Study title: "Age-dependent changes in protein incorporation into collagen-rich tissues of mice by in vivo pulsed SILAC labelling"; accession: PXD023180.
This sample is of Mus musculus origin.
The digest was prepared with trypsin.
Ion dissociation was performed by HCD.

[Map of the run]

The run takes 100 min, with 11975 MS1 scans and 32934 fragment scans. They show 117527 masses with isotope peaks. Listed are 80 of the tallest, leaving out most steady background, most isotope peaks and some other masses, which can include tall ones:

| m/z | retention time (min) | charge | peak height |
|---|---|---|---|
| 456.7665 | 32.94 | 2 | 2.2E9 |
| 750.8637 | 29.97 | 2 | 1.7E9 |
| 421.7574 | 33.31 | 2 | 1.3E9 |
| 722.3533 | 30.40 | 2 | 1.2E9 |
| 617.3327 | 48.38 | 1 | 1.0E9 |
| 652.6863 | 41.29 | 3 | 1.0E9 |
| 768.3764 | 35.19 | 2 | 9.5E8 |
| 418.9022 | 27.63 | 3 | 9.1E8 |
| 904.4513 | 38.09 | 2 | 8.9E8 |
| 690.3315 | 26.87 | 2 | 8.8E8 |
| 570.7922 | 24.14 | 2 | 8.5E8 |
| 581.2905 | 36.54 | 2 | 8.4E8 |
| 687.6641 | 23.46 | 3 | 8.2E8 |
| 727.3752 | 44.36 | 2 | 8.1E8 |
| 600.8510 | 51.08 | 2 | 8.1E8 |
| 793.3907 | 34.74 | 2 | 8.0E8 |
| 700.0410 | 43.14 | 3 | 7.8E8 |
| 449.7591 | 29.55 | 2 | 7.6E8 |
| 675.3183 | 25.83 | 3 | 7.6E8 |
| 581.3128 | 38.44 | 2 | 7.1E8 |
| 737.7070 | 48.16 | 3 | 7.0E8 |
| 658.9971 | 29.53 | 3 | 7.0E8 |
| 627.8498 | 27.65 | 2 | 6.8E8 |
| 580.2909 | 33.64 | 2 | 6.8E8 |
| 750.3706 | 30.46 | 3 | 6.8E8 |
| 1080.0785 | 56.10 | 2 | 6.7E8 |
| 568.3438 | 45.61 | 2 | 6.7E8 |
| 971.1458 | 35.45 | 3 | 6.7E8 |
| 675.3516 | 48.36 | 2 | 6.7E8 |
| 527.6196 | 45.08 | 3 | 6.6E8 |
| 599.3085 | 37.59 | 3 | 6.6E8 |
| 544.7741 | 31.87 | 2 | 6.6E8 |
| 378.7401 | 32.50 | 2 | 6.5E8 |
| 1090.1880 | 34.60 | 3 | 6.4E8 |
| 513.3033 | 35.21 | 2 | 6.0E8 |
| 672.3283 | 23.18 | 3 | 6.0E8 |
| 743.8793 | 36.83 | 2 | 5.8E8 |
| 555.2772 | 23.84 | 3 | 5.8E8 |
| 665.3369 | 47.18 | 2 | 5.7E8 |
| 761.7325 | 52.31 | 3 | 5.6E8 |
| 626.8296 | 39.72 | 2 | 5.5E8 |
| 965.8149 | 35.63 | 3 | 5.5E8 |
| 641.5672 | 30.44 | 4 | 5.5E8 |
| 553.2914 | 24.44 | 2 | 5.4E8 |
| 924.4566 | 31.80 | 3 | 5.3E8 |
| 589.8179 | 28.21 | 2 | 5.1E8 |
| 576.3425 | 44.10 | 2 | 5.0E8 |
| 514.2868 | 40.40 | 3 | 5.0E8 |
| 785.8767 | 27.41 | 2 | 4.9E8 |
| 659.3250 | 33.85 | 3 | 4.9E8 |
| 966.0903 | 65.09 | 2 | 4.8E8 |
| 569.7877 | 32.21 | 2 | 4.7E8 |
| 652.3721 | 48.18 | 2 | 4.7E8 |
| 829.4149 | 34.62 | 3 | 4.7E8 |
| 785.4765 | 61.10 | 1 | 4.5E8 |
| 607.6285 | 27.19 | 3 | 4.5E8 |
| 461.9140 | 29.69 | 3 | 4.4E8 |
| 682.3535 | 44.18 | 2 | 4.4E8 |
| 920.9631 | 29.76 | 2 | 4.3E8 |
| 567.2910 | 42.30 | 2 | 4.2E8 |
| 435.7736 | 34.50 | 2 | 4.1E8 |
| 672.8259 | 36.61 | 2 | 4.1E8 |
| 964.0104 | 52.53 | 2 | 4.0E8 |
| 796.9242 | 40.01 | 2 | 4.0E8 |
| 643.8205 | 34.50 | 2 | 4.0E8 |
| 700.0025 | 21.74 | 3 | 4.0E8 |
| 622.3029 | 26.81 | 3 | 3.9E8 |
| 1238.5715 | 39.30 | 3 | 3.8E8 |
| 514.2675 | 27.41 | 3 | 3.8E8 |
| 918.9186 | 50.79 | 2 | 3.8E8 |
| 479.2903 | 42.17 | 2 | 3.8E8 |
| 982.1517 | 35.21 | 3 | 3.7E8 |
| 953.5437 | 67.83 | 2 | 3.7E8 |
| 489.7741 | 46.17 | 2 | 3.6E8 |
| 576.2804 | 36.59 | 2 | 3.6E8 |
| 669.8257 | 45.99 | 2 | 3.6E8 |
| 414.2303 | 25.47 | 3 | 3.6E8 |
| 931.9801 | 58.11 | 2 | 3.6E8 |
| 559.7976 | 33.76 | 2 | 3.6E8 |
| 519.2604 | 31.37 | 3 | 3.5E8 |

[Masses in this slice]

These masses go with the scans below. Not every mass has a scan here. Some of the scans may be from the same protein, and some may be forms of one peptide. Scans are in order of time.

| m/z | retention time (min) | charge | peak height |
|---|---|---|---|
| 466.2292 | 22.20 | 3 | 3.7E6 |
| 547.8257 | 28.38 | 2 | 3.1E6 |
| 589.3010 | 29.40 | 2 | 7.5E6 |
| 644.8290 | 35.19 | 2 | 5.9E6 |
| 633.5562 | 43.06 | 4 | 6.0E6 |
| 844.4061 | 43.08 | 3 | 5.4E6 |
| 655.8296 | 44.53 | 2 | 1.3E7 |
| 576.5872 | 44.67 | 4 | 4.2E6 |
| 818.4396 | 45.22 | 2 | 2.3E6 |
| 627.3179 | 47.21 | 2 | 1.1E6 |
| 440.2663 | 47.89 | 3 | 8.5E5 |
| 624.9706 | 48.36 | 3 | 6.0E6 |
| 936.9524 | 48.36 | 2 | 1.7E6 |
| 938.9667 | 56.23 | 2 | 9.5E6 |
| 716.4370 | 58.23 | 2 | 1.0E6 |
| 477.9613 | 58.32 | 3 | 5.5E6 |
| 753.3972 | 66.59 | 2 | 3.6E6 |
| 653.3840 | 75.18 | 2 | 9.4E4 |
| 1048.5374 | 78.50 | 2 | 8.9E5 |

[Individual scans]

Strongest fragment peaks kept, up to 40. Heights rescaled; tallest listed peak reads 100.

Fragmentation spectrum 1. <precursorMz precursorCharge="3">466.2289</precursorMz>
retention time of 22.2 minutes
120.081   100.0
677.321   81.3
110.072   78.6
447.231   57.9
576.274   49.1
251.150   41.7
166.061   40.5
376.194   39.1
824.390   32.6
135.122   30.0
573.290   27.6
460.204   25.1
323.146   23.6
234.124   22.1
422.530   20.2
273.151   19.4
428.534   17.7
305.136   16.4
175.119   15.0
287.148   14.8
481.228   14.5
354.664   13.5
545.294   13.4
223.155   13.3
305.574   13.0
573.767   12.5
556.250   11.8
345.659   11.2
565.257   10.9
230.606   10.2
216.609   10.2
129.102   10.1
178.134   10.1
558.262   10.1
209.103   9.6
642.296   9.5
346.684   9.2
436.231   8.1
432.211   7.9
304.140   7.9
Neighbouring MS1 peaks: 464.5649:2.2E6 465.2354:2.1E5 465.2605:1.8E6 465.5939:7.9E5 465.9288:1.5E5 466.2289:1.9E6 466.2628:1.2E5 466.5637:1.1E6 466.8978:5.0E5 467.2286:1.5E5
Possible identities:
1. IHANHFTEAGGSR: 99%
From: Collagen alpha-3(VI) chain (Col6a3, E9PWQ3)
Explained peaks: 110.07: imm. H, 120.08: imm. F, 175.12: y1, 209.10: int HA, 223.16: a2, 251.15: b2, 287.15: b5(2+), 323.15: int HAN, 376.19: y4, 428.53: y12(3+), 436.23: b4, 447.23: y5, 460.20: int HANH, 481.23: y9(2+), 545.29: a5, 558.26: y6-H2O, 565.26: y11-NH3(2+), 573.29: b5, 573.77: y11(2+), 576.27: y6, 642.30: y12(2+), 677.32: y7, 824.39: y8

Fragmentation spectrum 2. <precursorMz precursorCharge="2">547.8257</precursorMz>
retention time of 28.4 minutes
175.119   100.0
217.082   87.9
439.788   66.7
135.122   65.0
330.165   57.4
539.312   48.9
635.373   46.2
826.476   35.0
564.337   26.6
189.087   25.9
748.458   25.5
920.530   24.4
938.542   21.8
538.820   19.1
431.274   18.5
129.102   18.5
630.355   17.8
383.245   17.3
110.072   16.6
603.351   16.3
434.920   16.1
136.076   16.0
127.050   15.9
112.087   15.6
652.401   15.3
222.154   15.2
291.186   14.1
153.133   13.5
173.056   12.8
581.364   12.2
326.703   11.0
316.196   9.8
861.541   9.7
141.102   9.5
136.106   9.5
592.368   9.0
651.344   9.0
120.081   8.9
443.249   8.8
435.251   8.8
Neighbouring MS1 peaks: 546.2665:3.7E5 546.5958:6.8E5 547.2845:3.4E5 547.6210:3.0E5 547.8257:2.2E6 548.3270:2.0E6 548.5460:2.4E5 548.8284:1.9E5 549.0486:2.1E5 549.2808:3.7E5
Possible identities:
1. SELLAHLRR: 99%
From: Collagen alpha-3(VI) chain (Col6a3, E9PWQ3)
Explained peaks: 110.07: imm. H, 112.09: imm. R-NH3, 175.12: y1, 189.09: a2, 217.08: b2, 291.19: y4(2+), 326.70: y5(2+), 330.17: b3, 383.25: y6(2+), 431.27: y7-NH3(2+), 439.79: y7(2+), 443.25: b4, 538.82: parent-H2O(2+), 539.31: parent-NH3(2+), 564.34: y4-NH3, 581.36: y4, 635.37: y5-NH3, 651.34: b6, 652.40: y5, 748.46: y6-NH3, 861.54: y7-NH3, 920.53: b8

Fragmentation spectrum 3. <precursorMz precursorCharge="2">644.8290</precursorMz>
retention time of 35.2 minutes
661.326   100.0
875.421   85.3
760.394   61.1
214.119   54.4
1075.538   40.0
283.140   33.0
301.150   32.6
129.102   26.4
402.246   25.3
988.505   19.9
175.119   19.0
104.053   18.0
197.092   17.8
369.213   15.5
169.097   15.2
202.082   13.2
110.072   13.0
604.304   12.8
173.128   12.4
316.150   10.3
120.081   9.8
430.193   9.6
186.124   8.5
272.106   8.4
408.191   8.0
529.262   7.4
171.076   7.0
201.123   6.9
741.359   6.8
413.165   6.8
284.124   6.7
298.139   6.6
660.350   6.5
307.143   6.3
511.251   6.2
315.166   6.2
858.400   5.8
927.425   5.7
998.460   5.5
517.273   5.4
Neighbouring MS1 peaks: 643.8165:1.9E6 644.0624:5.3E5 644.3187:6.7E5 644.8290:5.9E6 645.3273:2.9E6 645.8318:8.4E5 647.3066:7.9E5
Possible identities:
1. VNSLDVGSDNIR: 99%
From: Collagen alpha-3(VI) chain (Col6a3, E9PWQ3)
Explained peaks: 173.13: int SL-CO, 175.12: y1, 186.12: a2, 197.09: b2-NH3, 201.12: int SL, 202.08: int NS, 214.12: b2, 283.14: b3-H2O, 284.12: b3-NH3, 298.14: int SLD-H2O, 301.15: b3, 315.17: int NSL, 316.15: int SLD, 402.25: y3, 430.19: int NSLD, 511.25: b5-H2O, 517.27: y4, 529.26: b5, 604.30: y5, 661.33: y6, 760.39: y7, 858.40: y8-NH3, 875.42: y8, 988.51: y9, 1075.54: y10

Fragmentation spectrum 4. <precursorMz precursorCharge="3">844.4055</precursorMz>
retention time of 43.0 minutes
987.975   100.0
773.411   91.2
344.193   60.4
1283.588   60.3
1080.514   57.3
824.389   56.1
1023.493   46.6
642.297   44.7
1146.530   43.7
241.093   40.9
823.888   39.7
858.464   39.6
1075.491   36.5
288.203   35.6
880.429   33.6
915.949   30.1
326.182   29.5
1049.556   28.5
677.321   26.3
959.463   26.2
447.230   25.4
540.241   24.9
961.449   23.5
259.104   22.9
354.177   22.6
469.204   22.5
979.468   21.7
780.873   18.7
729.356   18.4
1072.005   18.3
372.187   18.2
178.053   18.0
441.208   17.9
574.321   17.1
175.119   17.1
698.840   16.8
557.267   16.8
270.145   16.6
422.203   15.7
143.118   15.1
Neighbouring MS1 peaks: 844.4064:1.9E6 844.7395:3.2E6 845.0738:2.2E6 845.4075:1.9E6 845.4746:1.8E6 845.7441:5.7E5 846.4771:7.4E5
Relative to scan 1, the neutral mass is about 1134.53 Da heavier. The peaks in common include that scan's y1, y5, y7, y8 and y12(2+).
Possible identities:
1. GGSGLNAGSALSYIHANHFTEAGGSR: 99%
From: Collagen alpha-3(VI) chain (Col6a3, E9PWQ3)
Explained peaks: 175.12: y1, 241.09: b4-H2O, 259.10: b4, 344.19: a5, 354.18: b5-H2O, 372.19: b5, 447.23: y5, 469.20: b6-NH3, 540.24: b7-NH3, 557.27: b7, 642.30: y12(2+), 677.32: y7, 698.84: y13(2+), 823.89: y15(2+), 824.39: y8, 880.43: y16(2+), 915.95: y17(2+), 959.46: y18(2+), 961.45: y9, 979.47: y19-NH3(2+), 987.98: y19(2+), 1023.49: y20(2+), 1072.01: y21-NH3(2+), 1075.49: y10, 1080.51: y21(2+), 1146.53: y11, 1283.59: y12

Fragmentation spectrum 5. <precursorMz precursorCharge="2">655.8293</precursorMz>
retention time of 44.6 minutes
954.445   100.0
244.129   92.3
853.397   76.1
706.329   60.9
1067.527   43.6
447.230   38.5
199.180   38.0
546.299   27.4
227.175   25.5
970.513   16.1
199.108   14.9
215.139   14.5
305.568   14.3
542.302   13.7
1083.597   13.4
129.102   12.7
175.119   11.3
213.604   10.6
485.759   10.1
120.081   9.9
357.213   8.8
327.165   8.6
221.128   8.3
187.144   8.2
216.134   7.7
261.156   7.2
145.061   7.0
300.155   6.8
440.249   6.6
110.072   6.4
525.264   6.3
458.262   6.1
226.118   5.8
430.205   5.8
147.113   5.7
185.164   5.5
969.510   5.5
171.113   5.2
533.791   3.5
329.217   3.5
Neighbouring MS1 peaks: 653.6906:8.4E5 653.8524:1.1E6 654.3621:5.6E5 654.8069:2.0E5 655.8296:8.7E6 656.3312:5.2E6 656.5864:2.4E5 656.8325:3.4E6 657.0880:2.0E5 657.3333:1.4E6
Possible identities:
1. SGVLTFC[Carbamidomethyl]VGTNR: 99%
From: Collagen alpha-3(VI) chain (Col6a3, E9PWQ3)
Explained peaks: 120.08: imm. F, 145.06: b2, 175.12: y1, 187.14: int LT-CO, 215.14: int LT, 216.13: a3, 226.12: b3-H2O, 244.13: b3, 329.22: a4, 357.21: b4, 430.21: y4-NH3, 440.25: b5-H2O, 447.23: y4, 458.26: b5, 525.26: y9-H2O(2+), 546.30: y5, 706.33: y6, 853.40: y7, 954.45: y8, 1067.53: y9

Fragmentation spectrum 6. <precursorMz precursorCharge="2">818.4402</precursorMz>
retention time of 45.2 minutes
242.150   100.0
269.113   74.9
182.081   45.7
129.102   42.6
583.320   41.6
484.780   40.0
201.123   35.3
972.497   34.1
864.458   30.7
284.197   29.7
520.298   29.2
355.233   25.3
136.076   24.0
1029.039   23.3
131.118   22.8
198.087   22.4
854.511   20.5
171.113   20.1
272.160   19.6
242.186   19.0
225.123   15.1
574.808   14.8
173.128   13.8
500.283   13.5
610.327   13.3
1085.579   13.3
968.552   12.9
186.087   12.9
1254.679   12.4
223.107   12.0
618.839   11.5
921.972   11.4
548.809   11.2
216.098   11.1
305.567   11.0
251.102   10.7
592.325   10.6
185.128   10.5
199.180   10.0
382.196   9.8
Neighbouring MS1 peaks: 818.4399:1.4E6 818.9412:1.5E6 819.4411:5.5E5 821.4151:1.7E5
Possible identities:
1. LQLKGGSGLNAGSALSY: 99%
From: Collagen alpha-3(VI) chain (Col6a3, E9PWQ3)
Explained peaks: 136.08: imm. Y, 171.11: int GL, 173.13: int LS-CO, 182.08: y1, 185.13: int AL, 186.09: int NA, 198.09: int AGS-H2O, 201.12: int LS, 216.10: int AGS, 225.12: b2-NH3, 242.15: b2, 242.19: int LK, 251.10: y2-H2O, 269.11: y2, 272.16: int SAL, 355.23: b3, 382.20: y3, 484.78: b10(2+), 520.30: b11(2+), 548.81: b12(2+), 583.32: b13-H2O(2+), 592.33: b13(2+), 618.84: b14-H2O(2+), 854.51: b9, 968.55: b10, 1254.68: b14

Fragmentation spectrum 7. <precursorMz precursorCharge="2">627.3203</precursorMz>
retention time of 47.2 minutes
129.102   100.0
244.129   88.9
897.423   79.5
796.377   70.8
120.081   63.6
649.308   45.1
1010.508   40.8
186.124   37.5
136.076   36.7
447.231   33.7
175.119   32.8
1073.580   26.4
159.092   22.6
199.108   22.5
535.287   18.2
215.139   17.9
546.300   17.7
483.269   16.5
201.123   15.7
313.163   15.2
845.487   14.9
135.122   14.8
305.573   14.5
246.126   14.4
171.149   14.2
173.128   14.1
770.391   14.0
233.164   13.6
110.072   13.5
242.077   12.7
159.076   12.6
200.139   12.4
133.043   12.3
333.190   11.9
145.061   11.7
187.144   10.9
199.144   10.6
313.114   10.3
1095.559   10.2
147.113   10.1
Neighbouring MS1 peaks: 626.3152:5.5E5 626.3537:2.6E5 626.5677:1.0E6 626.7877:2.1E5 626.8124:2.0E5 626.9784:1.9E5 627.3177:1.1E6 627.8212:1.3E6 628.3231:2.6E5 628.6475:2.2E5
Against scan 5, the neutral mass is about 57.02 Da lighter. Recurring here: scan 5's b2, b3, y1, y4 and y5. Shifted by that mass: scan 5's y6 to 649.31, y7 to 796.38, y8 to 897.42, y9 to 1010.51.
Possible identities:
1. SGVLTFCVGTNR: 99%
From: Collagen alpha-3(VI) chain (Col6a3, E9PWQ3)
Explained peaks: 120.08: imm. F, 145.06: b2, 159.08: int GT, 175.12: y1, 187.14: int LT-CO, 215.14: int LT, 244.13: b3, 447.23: y4, 546.30: y5, 649.31: y6, 796.38: y7, 897.42: y8, 1010.51: y9

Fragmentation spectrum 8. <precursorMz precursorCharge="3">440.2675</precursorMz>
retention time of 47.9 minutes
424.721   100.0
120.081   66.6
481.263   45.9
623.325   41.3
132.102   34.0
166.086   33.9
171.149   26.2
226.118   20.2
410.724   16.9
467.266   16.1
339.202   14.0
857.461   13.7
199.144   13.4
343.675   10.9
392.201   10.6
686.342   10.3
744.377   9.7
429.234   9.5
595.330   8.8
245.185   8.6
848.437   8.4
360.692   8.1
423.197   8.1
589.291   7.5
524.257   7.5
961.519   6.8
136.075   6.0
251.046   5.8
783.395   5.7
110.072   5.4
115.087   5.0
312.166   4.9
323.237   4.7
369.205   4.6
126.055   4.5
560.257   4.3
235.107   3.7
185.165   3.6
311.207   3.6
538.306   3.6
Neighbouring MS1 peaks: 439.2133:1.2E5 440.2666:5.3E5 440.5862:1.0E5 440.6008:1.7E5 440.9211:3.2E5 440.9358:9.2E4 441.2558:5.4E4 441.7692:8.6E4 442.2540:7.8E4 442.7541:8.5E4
Possible identities:
1. TREHVPQLLLL: 99%
From: Collagen alpha-3(VI) chain (Col6a3, E9PWQ3)
Explained peaks: 110.07: imm. H, 132.10: y1, 226.12: int PQ, 245.19: y2, 312.17: b5(2+), 339.20: int PQL, 360.69: b6(2+), 424.72: b7(2+), 481.26: b8(2+), 524.26: b4, 595.33: a5, 623.33: b5, 848.44: b7, 961.52: b8

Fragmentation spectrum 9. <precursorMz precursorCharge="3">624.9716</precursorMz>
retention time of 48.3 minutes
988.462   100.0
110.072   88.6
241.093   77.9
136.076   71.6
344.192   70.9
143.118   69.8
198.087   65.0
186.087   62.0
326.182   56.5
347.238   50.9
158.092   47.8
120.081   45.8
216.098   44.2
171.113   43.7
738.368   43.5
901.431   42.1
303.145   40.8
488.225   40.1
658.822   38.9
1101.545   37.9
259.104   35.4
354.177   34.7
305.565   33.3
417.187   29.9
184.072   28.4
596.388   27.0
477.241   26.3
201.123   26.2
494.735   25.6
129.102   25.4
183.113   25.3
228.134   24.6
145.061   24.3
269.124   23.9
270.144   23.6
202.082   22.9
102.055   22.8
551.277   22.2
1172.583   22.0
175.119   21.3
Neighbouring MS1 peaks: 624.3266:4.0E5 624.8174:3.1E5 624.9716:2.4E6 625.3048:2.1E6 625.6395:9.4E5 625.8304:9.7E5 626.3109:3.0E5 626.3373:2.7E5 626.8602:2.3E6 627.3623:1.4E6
Compared with scan 4, this peptide measures about 658.30 Da lighter. Shared peaks include that scan's b4. Moved by the same mass, divided by the ion's charge: that scan's y9 to 303.15 (y2 here), y10 to 417.19 (y3 here), y11 to 488.23 (y4 here), y15(2+) to 494.74 (y8(2+) here), y16(2+) to 551.28 (y9(2+) here).
Possible identities:
1. GGSGLNAGSALSYIHANHF: 99%
From: Collagen alpha-3(VI) chain (Col6a3, E9PWQ3)
Explained peaks: 110.07: imm. H, 120.08: imm. F, 136.08: imm. Y, 143.12: int GL-CO, 145.06: int GS, 158.09: int NA-CO, 171.11: int GL, 183.11: int LS-H2O, 184.07: b3-H2O, 186.09: int NA, 198.09: int AGS-H2O, 201.12: int LS, 202.08: b3, 216.10: int AGS, 228.13: int LN, 241.09: b4-H2O, 259.10: b4, 303.15: y2, 354.18: b5-H2O, 417.19: y3, 488.23: y4, 494.74: y8(2+), 551.28: y9(2+), 658.82: y12(2+), 738.37: y6, 901.43: y7, 988.46: y8, 1101.55: y9, 1172.58: y10

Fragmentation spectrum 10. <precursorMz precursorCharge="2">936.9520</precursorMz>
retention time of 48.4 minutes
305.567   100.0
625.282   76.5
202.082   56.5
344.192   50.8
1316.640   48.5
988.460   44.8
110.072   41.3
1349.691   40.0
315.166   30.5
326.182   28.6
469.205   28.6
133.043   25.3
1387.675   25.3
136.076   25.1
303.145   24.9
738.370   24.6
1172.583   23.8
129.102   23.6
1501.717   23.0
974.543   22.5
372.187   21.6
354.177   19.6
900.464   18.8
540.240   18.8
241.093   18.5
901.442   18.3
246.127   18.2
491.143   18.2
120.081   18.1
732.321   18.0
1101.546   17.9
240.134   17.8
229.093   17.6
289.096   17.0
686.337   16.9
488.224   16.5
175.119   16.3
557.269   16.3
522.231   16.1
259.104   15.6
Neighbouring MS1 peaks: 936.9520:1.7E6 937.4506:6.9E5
The same neutral mass as scan 9, at another charge and at about the same time. Recurring here: scan 9's b3, b4, y2, y4, y6, y8, y9 and y10.
Possible identities:
1. GGSGLNAGSALSYIHANHF: 99%
From: Collagen alpha-3(VI) chain (Col6a3, E9PWQ3)
Explained peaks: 110.07: imm. H, 120.08: imm. F, 136.08: imm. Y, 202.08: b3, 241.09: b4-H2O, 259.10: b4, 303.15: y2, 315.17: int GSGL, 344.19: a5, 354.18: b5-H2O, 372.19: b5, 469.21: b6-NH3, 488.22: y4, 540.24: b7-NH3, 557.27: b7, 625.28: y5, 738.37: y6, 988.46: y8, 1101.55: y9, 1172.58: y10, 1316.64: y12, 1387.68: y13, 1501.72: y14

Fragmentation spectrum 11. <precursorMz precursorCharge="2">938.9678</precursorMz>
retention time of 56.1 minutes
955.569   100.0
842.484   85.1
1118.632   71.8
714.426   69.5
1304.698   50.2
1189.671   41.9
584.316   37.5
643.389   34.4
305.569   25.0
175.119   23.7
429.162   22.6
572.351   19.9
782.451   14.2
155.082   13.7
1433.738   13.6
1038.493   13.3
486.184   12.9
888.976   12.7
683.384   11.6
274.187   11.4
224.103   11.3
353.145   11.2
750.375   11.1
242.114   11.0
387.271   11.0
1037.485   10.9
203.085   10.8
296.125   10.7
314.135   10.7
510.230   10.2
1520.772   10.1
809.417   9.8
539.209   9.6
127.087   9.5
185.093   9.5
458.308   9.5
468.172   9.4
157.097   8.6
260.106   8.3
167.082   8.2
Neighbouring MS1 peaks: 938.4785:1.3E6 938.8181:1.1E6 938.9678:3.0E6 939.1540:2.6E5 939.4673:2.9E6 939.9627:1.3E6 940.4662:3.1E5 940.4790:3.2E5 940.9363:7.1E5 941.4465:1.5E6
Possible identities:
1. MAGPSEDAYLQAANALVR: 99%
From: Collagen alpha-3(VI) chain (Col6a3, E9PWQ3)
Explained peaks: 127.09: int GP-CO, 155.08: int GP, 157.10: int PS-CO, 167.08: int PS-H2O, 175.12: y1, 185.09: int PS, 203.09: b2, 224.10: int GPS-H2O, 242.11: int GPS, 260.11: b3, 274.19: y2, 296.13: int PSE-H2O, 314.14: int PSE, 387.27: y3, 429.16: int PSED, 458.31: y4, 572.35: y5, 643.39: y6, 714.43: y7, 809.42: y15(2+), 842.48: y8, 955.57: y9, 1118.63: y10, 1189.67: y11, 1304.70: y12, 1433.74: y13, 1520.77: y14

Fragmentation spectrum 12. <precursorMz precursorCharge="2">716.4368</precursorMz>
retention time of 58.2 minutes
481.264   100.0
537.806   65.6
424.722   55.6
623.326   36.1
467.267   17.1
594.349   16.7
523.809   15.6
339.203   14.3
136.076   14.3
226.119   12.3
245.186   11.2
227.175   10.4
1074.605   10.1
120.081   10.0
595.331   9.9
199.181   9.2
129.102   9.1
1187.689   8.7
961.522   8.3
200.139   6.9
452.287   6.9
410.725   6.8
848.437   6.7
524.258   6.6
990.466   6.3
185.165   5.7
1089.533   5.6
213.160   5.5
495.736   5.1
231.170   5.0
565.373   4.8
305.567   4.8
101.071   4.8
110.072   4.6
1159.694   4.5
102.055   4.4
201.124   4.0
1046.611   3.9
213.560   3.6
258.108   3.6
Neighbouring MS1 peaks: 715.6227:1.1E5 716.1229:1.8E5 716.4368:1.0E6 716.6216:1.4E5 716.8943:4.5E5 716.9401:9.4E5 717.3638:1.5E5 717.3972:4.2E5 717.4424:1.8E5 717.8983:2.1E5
Relative to scan 8, the neutral mass is about 113.08 Da heavier. Shared peaks include scan 8's b4, b5, b7, b7(2+), b8, b8(2+) and y2.
Possible identities:
1. TREHVPQLLLLL: 99%
From: Collagen alpha-3(VI) chain (Col6a3, E9PWQ3)
Explained peaks: 101.07: imm. Q, 102.06: imm. E, 110.07: imm. H, 226.12: int PQ, 227.18: y2-H2O, 245.19: y2, 339.20: int PQL, 424.72: b7(2+), 452.29: int PQLL, 481.26: b8(2+), 524.26: b4, 537.81: b9(2+), 565.37: int PQLLL, 594.35: b10(2+), 595.33: a5, 623.33: b5, 848.44: b7, 961.52: b8, 1046.61: a9, 1074.61: b9, 1159.69: a10, 1187.69: b10

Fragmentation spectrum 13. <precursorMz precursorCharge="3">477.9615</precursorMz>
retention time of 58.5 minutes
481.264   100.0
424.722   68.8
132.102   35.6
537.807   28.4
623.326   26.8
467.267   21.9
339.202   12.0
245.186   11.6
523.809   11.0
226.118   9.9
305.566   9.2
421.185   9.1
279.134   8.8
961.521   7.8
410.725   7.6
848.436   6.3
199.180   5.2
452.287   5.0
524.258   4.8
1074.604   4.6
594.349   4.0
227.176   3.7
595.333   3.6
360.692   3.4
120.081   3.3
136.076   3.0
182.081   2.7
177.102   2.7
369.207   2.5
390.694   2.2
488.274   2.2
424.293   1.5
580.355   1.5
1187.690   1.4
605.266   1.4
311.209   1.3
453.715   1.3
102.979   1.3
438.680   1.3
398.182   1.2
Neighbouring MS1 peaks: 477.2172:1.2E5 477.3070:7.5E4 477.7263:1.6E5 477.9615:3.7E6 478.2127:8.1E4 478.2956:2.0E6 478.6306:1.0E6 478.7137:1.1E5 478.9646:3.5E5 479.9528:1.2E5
The same neutral mass as scan 12, in a different charge state and at about the same time. Shared peaks include that scan's b7(2+), b8, b8(2+), b9, b9(2+), b10, b10(2+) and y2.
Possible identities:
1. TREHVPQLLLLL: 99%
From: Collagen alpha-3(VI) chain (Col6a3, E9PWQ3)
Explained peaks: 132.10: y1, 226.12: int PQ, 227.18: y2-H2O, 245.19: y2, 339.20: int PQL, 360.69: b6(2+), 424.72: b7(2+), 452.29: int PQLL, 481.26: b8(2+), 524.26: b4, 537.81: b9(2+), 594.35: b10(2+), 595.33: a5, 623.33: b5, 848.44: b7, 961.52: b8, 1074.60: b9, 1187.69: b10

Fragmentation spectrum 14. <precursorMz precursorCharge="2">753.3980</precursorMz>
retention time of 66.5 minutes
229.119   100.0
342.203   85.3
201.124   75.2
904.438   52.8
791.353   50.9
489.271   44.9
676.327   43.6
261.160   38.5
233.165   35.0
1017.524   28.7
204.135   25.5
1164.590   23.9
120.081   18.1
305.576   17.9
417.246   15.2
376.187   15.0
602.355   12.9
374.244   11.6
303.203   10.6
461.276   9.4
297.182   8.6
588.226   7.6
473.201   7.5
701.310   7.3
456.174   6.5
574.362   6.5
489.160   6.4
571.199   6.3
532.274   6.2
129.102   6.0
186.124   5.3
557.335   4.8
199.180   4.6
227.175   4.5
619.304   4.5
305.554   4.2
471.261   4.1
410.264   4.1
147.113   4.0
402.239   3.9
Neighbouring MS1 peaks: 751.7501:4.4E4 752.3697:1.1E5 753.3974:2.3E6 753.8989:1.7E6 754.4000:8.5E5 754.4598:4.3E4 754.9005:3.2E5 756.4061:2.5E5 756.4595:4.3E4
Possible identities:
1. DIIFLLDGSDNVGK: 99%
From: Collagen alpha-3(VI) chain (Col6a3, E9PWQ3)
Explained peaks: 120.08: imm. F, 129.10: y1-H2O, 147.11: y1, 186.12: y2-H2O, 199.18: int II-CO, 201.12: a2, 204.14: y2, 227.18: int II, 229.12: b2, 233.17: int IF-CO, 261.16: int IF, 303.20: y3, 342.20: b3, 374.24: int IIF, 417.25: y4, 461.28: a4, 471.26: b4-H2O, 489.27: b4, 532.27: y5, 574.36: a5, 602.36: b5, 619.30: y6, 676.33: y7, 791.35: y8, 904.44: y9, 1017.52: y10, 1164.59: y11

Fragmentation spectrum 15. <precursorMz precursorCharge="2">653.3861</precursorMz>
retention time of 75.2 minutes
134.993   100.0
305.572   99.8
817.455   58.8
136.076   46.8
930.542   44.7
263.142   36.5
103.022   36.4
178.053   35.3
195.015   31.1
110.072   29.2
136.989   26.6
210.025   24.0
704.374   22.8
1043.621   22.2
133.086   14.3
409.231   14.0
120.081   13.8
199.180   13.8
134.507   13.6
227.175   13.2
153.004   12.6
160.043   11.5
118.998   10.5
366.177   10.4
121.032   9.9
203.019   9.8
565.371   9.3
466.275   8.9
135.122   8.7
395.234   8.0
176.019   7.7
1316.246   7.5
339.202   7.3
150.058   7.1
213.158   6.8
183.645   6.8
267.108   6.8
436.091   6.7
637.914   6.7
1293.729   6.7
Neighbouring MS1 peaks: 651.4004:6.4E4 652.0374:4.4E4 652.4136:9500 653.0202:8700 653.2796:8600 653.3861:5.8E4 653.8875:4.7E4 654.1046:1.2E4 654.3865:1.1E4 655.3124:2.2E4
Possible identities:
1. EHVPQLLLLLM: 95%
From: Collagen alpha-3(VI) chain (Col6a3, E9PWQ3)
Explained peaks: 110.07: imm. H, 150.06: y1, 263.14: y2, 267.11: b2, 339.20: int PQL, 366.18: b3, 409.23: b7(2+), 565.37: int PQLLL, 704.37: b6, 817.46: b7, 930.54: b8, 1043.62: b9

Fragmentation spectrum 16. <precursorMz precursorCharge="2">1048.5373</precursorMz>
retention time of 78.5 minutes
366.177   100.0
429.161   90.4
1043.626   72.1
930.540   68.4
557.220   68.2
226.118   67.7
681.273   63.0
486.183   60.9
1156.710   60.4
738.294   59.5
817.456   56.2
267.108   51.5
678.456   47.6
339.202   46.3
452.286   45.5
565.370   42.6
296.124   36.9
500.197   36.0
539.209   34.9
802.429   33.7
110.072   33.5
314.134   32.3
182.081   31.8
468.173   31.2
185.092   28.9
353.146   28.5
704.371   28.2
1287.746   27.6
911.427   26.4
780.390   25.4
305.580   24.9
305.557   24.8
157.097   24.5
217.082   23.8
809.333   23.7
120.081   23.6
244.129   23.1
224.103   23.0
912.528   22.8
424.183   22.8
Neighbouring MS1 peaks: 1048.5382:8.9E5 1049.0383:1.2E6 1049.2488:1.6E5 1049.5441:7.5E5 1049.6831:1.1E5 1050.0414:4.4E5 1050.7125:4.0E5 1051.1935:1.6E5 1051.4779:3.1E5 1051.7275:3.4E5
Relative to scan 15, this peptide measures about 790.30 Da heavier. Recurring here: that scan's b2, b3, b6, b7, b8 and b9.
Possible identities:
1. EHVPQLLLLLMAGPSEDAY: 99%
From: Collagen alpha-3(VI) chain (Col6a3, E9PWQ3)
Explained peaks: 110.07: imm. H, 157.10: int PS-CO, 182.08: y1, 185.09: int PS, 217.08: int SE, 226.12: int PQ, 267.11: b2, 296.12: int PSE-H2O, 314.13: int PSE, 339.20: int PQL, 366.18: b3, 429.16: int PSED, 452.29: int PQLL, 500.20: int PSEDA, 565.37: int PQLLL, 678.46: int PQLLLL, 681.27: y6, 704.37: b6, 738.29: y7, 809.33: y8, 817.46: b7, 912.53: b8-H2O, 930.54: b8, 1043.63: b9, 1156.71: b10, 1287.75: b11

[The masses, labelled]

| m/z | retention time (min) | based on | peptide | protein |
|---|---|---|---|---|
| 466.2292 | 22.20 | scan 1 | IHANHFTEAGGSR | Col6a3 |
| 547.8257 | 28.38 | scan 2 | SELLAHLRR | Col6a3 |
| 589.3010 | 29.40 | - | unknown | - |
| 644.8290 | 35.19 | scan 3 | VNSLDVGSDNIR | Col6a3 |
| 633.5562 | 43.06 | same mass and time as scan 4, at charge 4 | GGSGLNAGSALSYIHANHFTEAGGSR | Col6a3 |
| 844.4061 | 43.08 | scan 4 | GGSGLNAGSALSYIHANHFTEAGGSR | Col6a3 |
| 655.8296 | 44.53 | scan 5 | SGVLTFC[Carbamidomethyl]VGTNR | Col6a3 |
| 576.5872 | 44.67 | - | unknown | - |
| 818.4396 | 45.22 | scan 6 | LQLKGGSGLNAGSALSY | Col6a3 |
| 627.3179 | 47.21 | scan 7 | SGVLTFCVGTNR | Col6a3 |
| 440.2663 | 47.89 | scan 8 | TREHVPQLLLL | Col6a3 |
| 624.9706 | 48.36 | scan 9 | GGSGLNAGSALSYIHANHF | Col6a3 |
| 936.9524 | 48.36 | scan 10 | GGSGLNAGSALSYIHANHF | Col6a3 |
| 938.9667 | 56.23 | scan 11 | MAGPSEDAYLQAANALVR | Col6a3 |
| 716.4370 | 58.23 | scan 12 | TREHVPQLLLLL | Col6a3 |
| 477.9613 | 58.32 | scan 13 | TREHVPQLLLLL | Col6a3 |
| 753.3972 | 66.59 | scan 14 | DIIFLLDGSDNVGK | Col6a3 |
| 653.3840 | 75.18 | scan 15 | EHVPQLLLLLM | Col6a3 |
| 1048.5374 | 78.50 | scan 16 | EHVPQLLLLLMAGPSEDAY | Col6a3 |

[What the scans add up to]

- Scans 1, 2, 3, 4, 5, 6, 7, 8, 9, 10, 11, 12, 13, 14, 15 and 16: 13 peptides of Collagen alpha-3(VI) chain (Col6a3, E9PWQ3). These scans cover residues 638-651, 665-676 and 699-779 of its 3284 residues.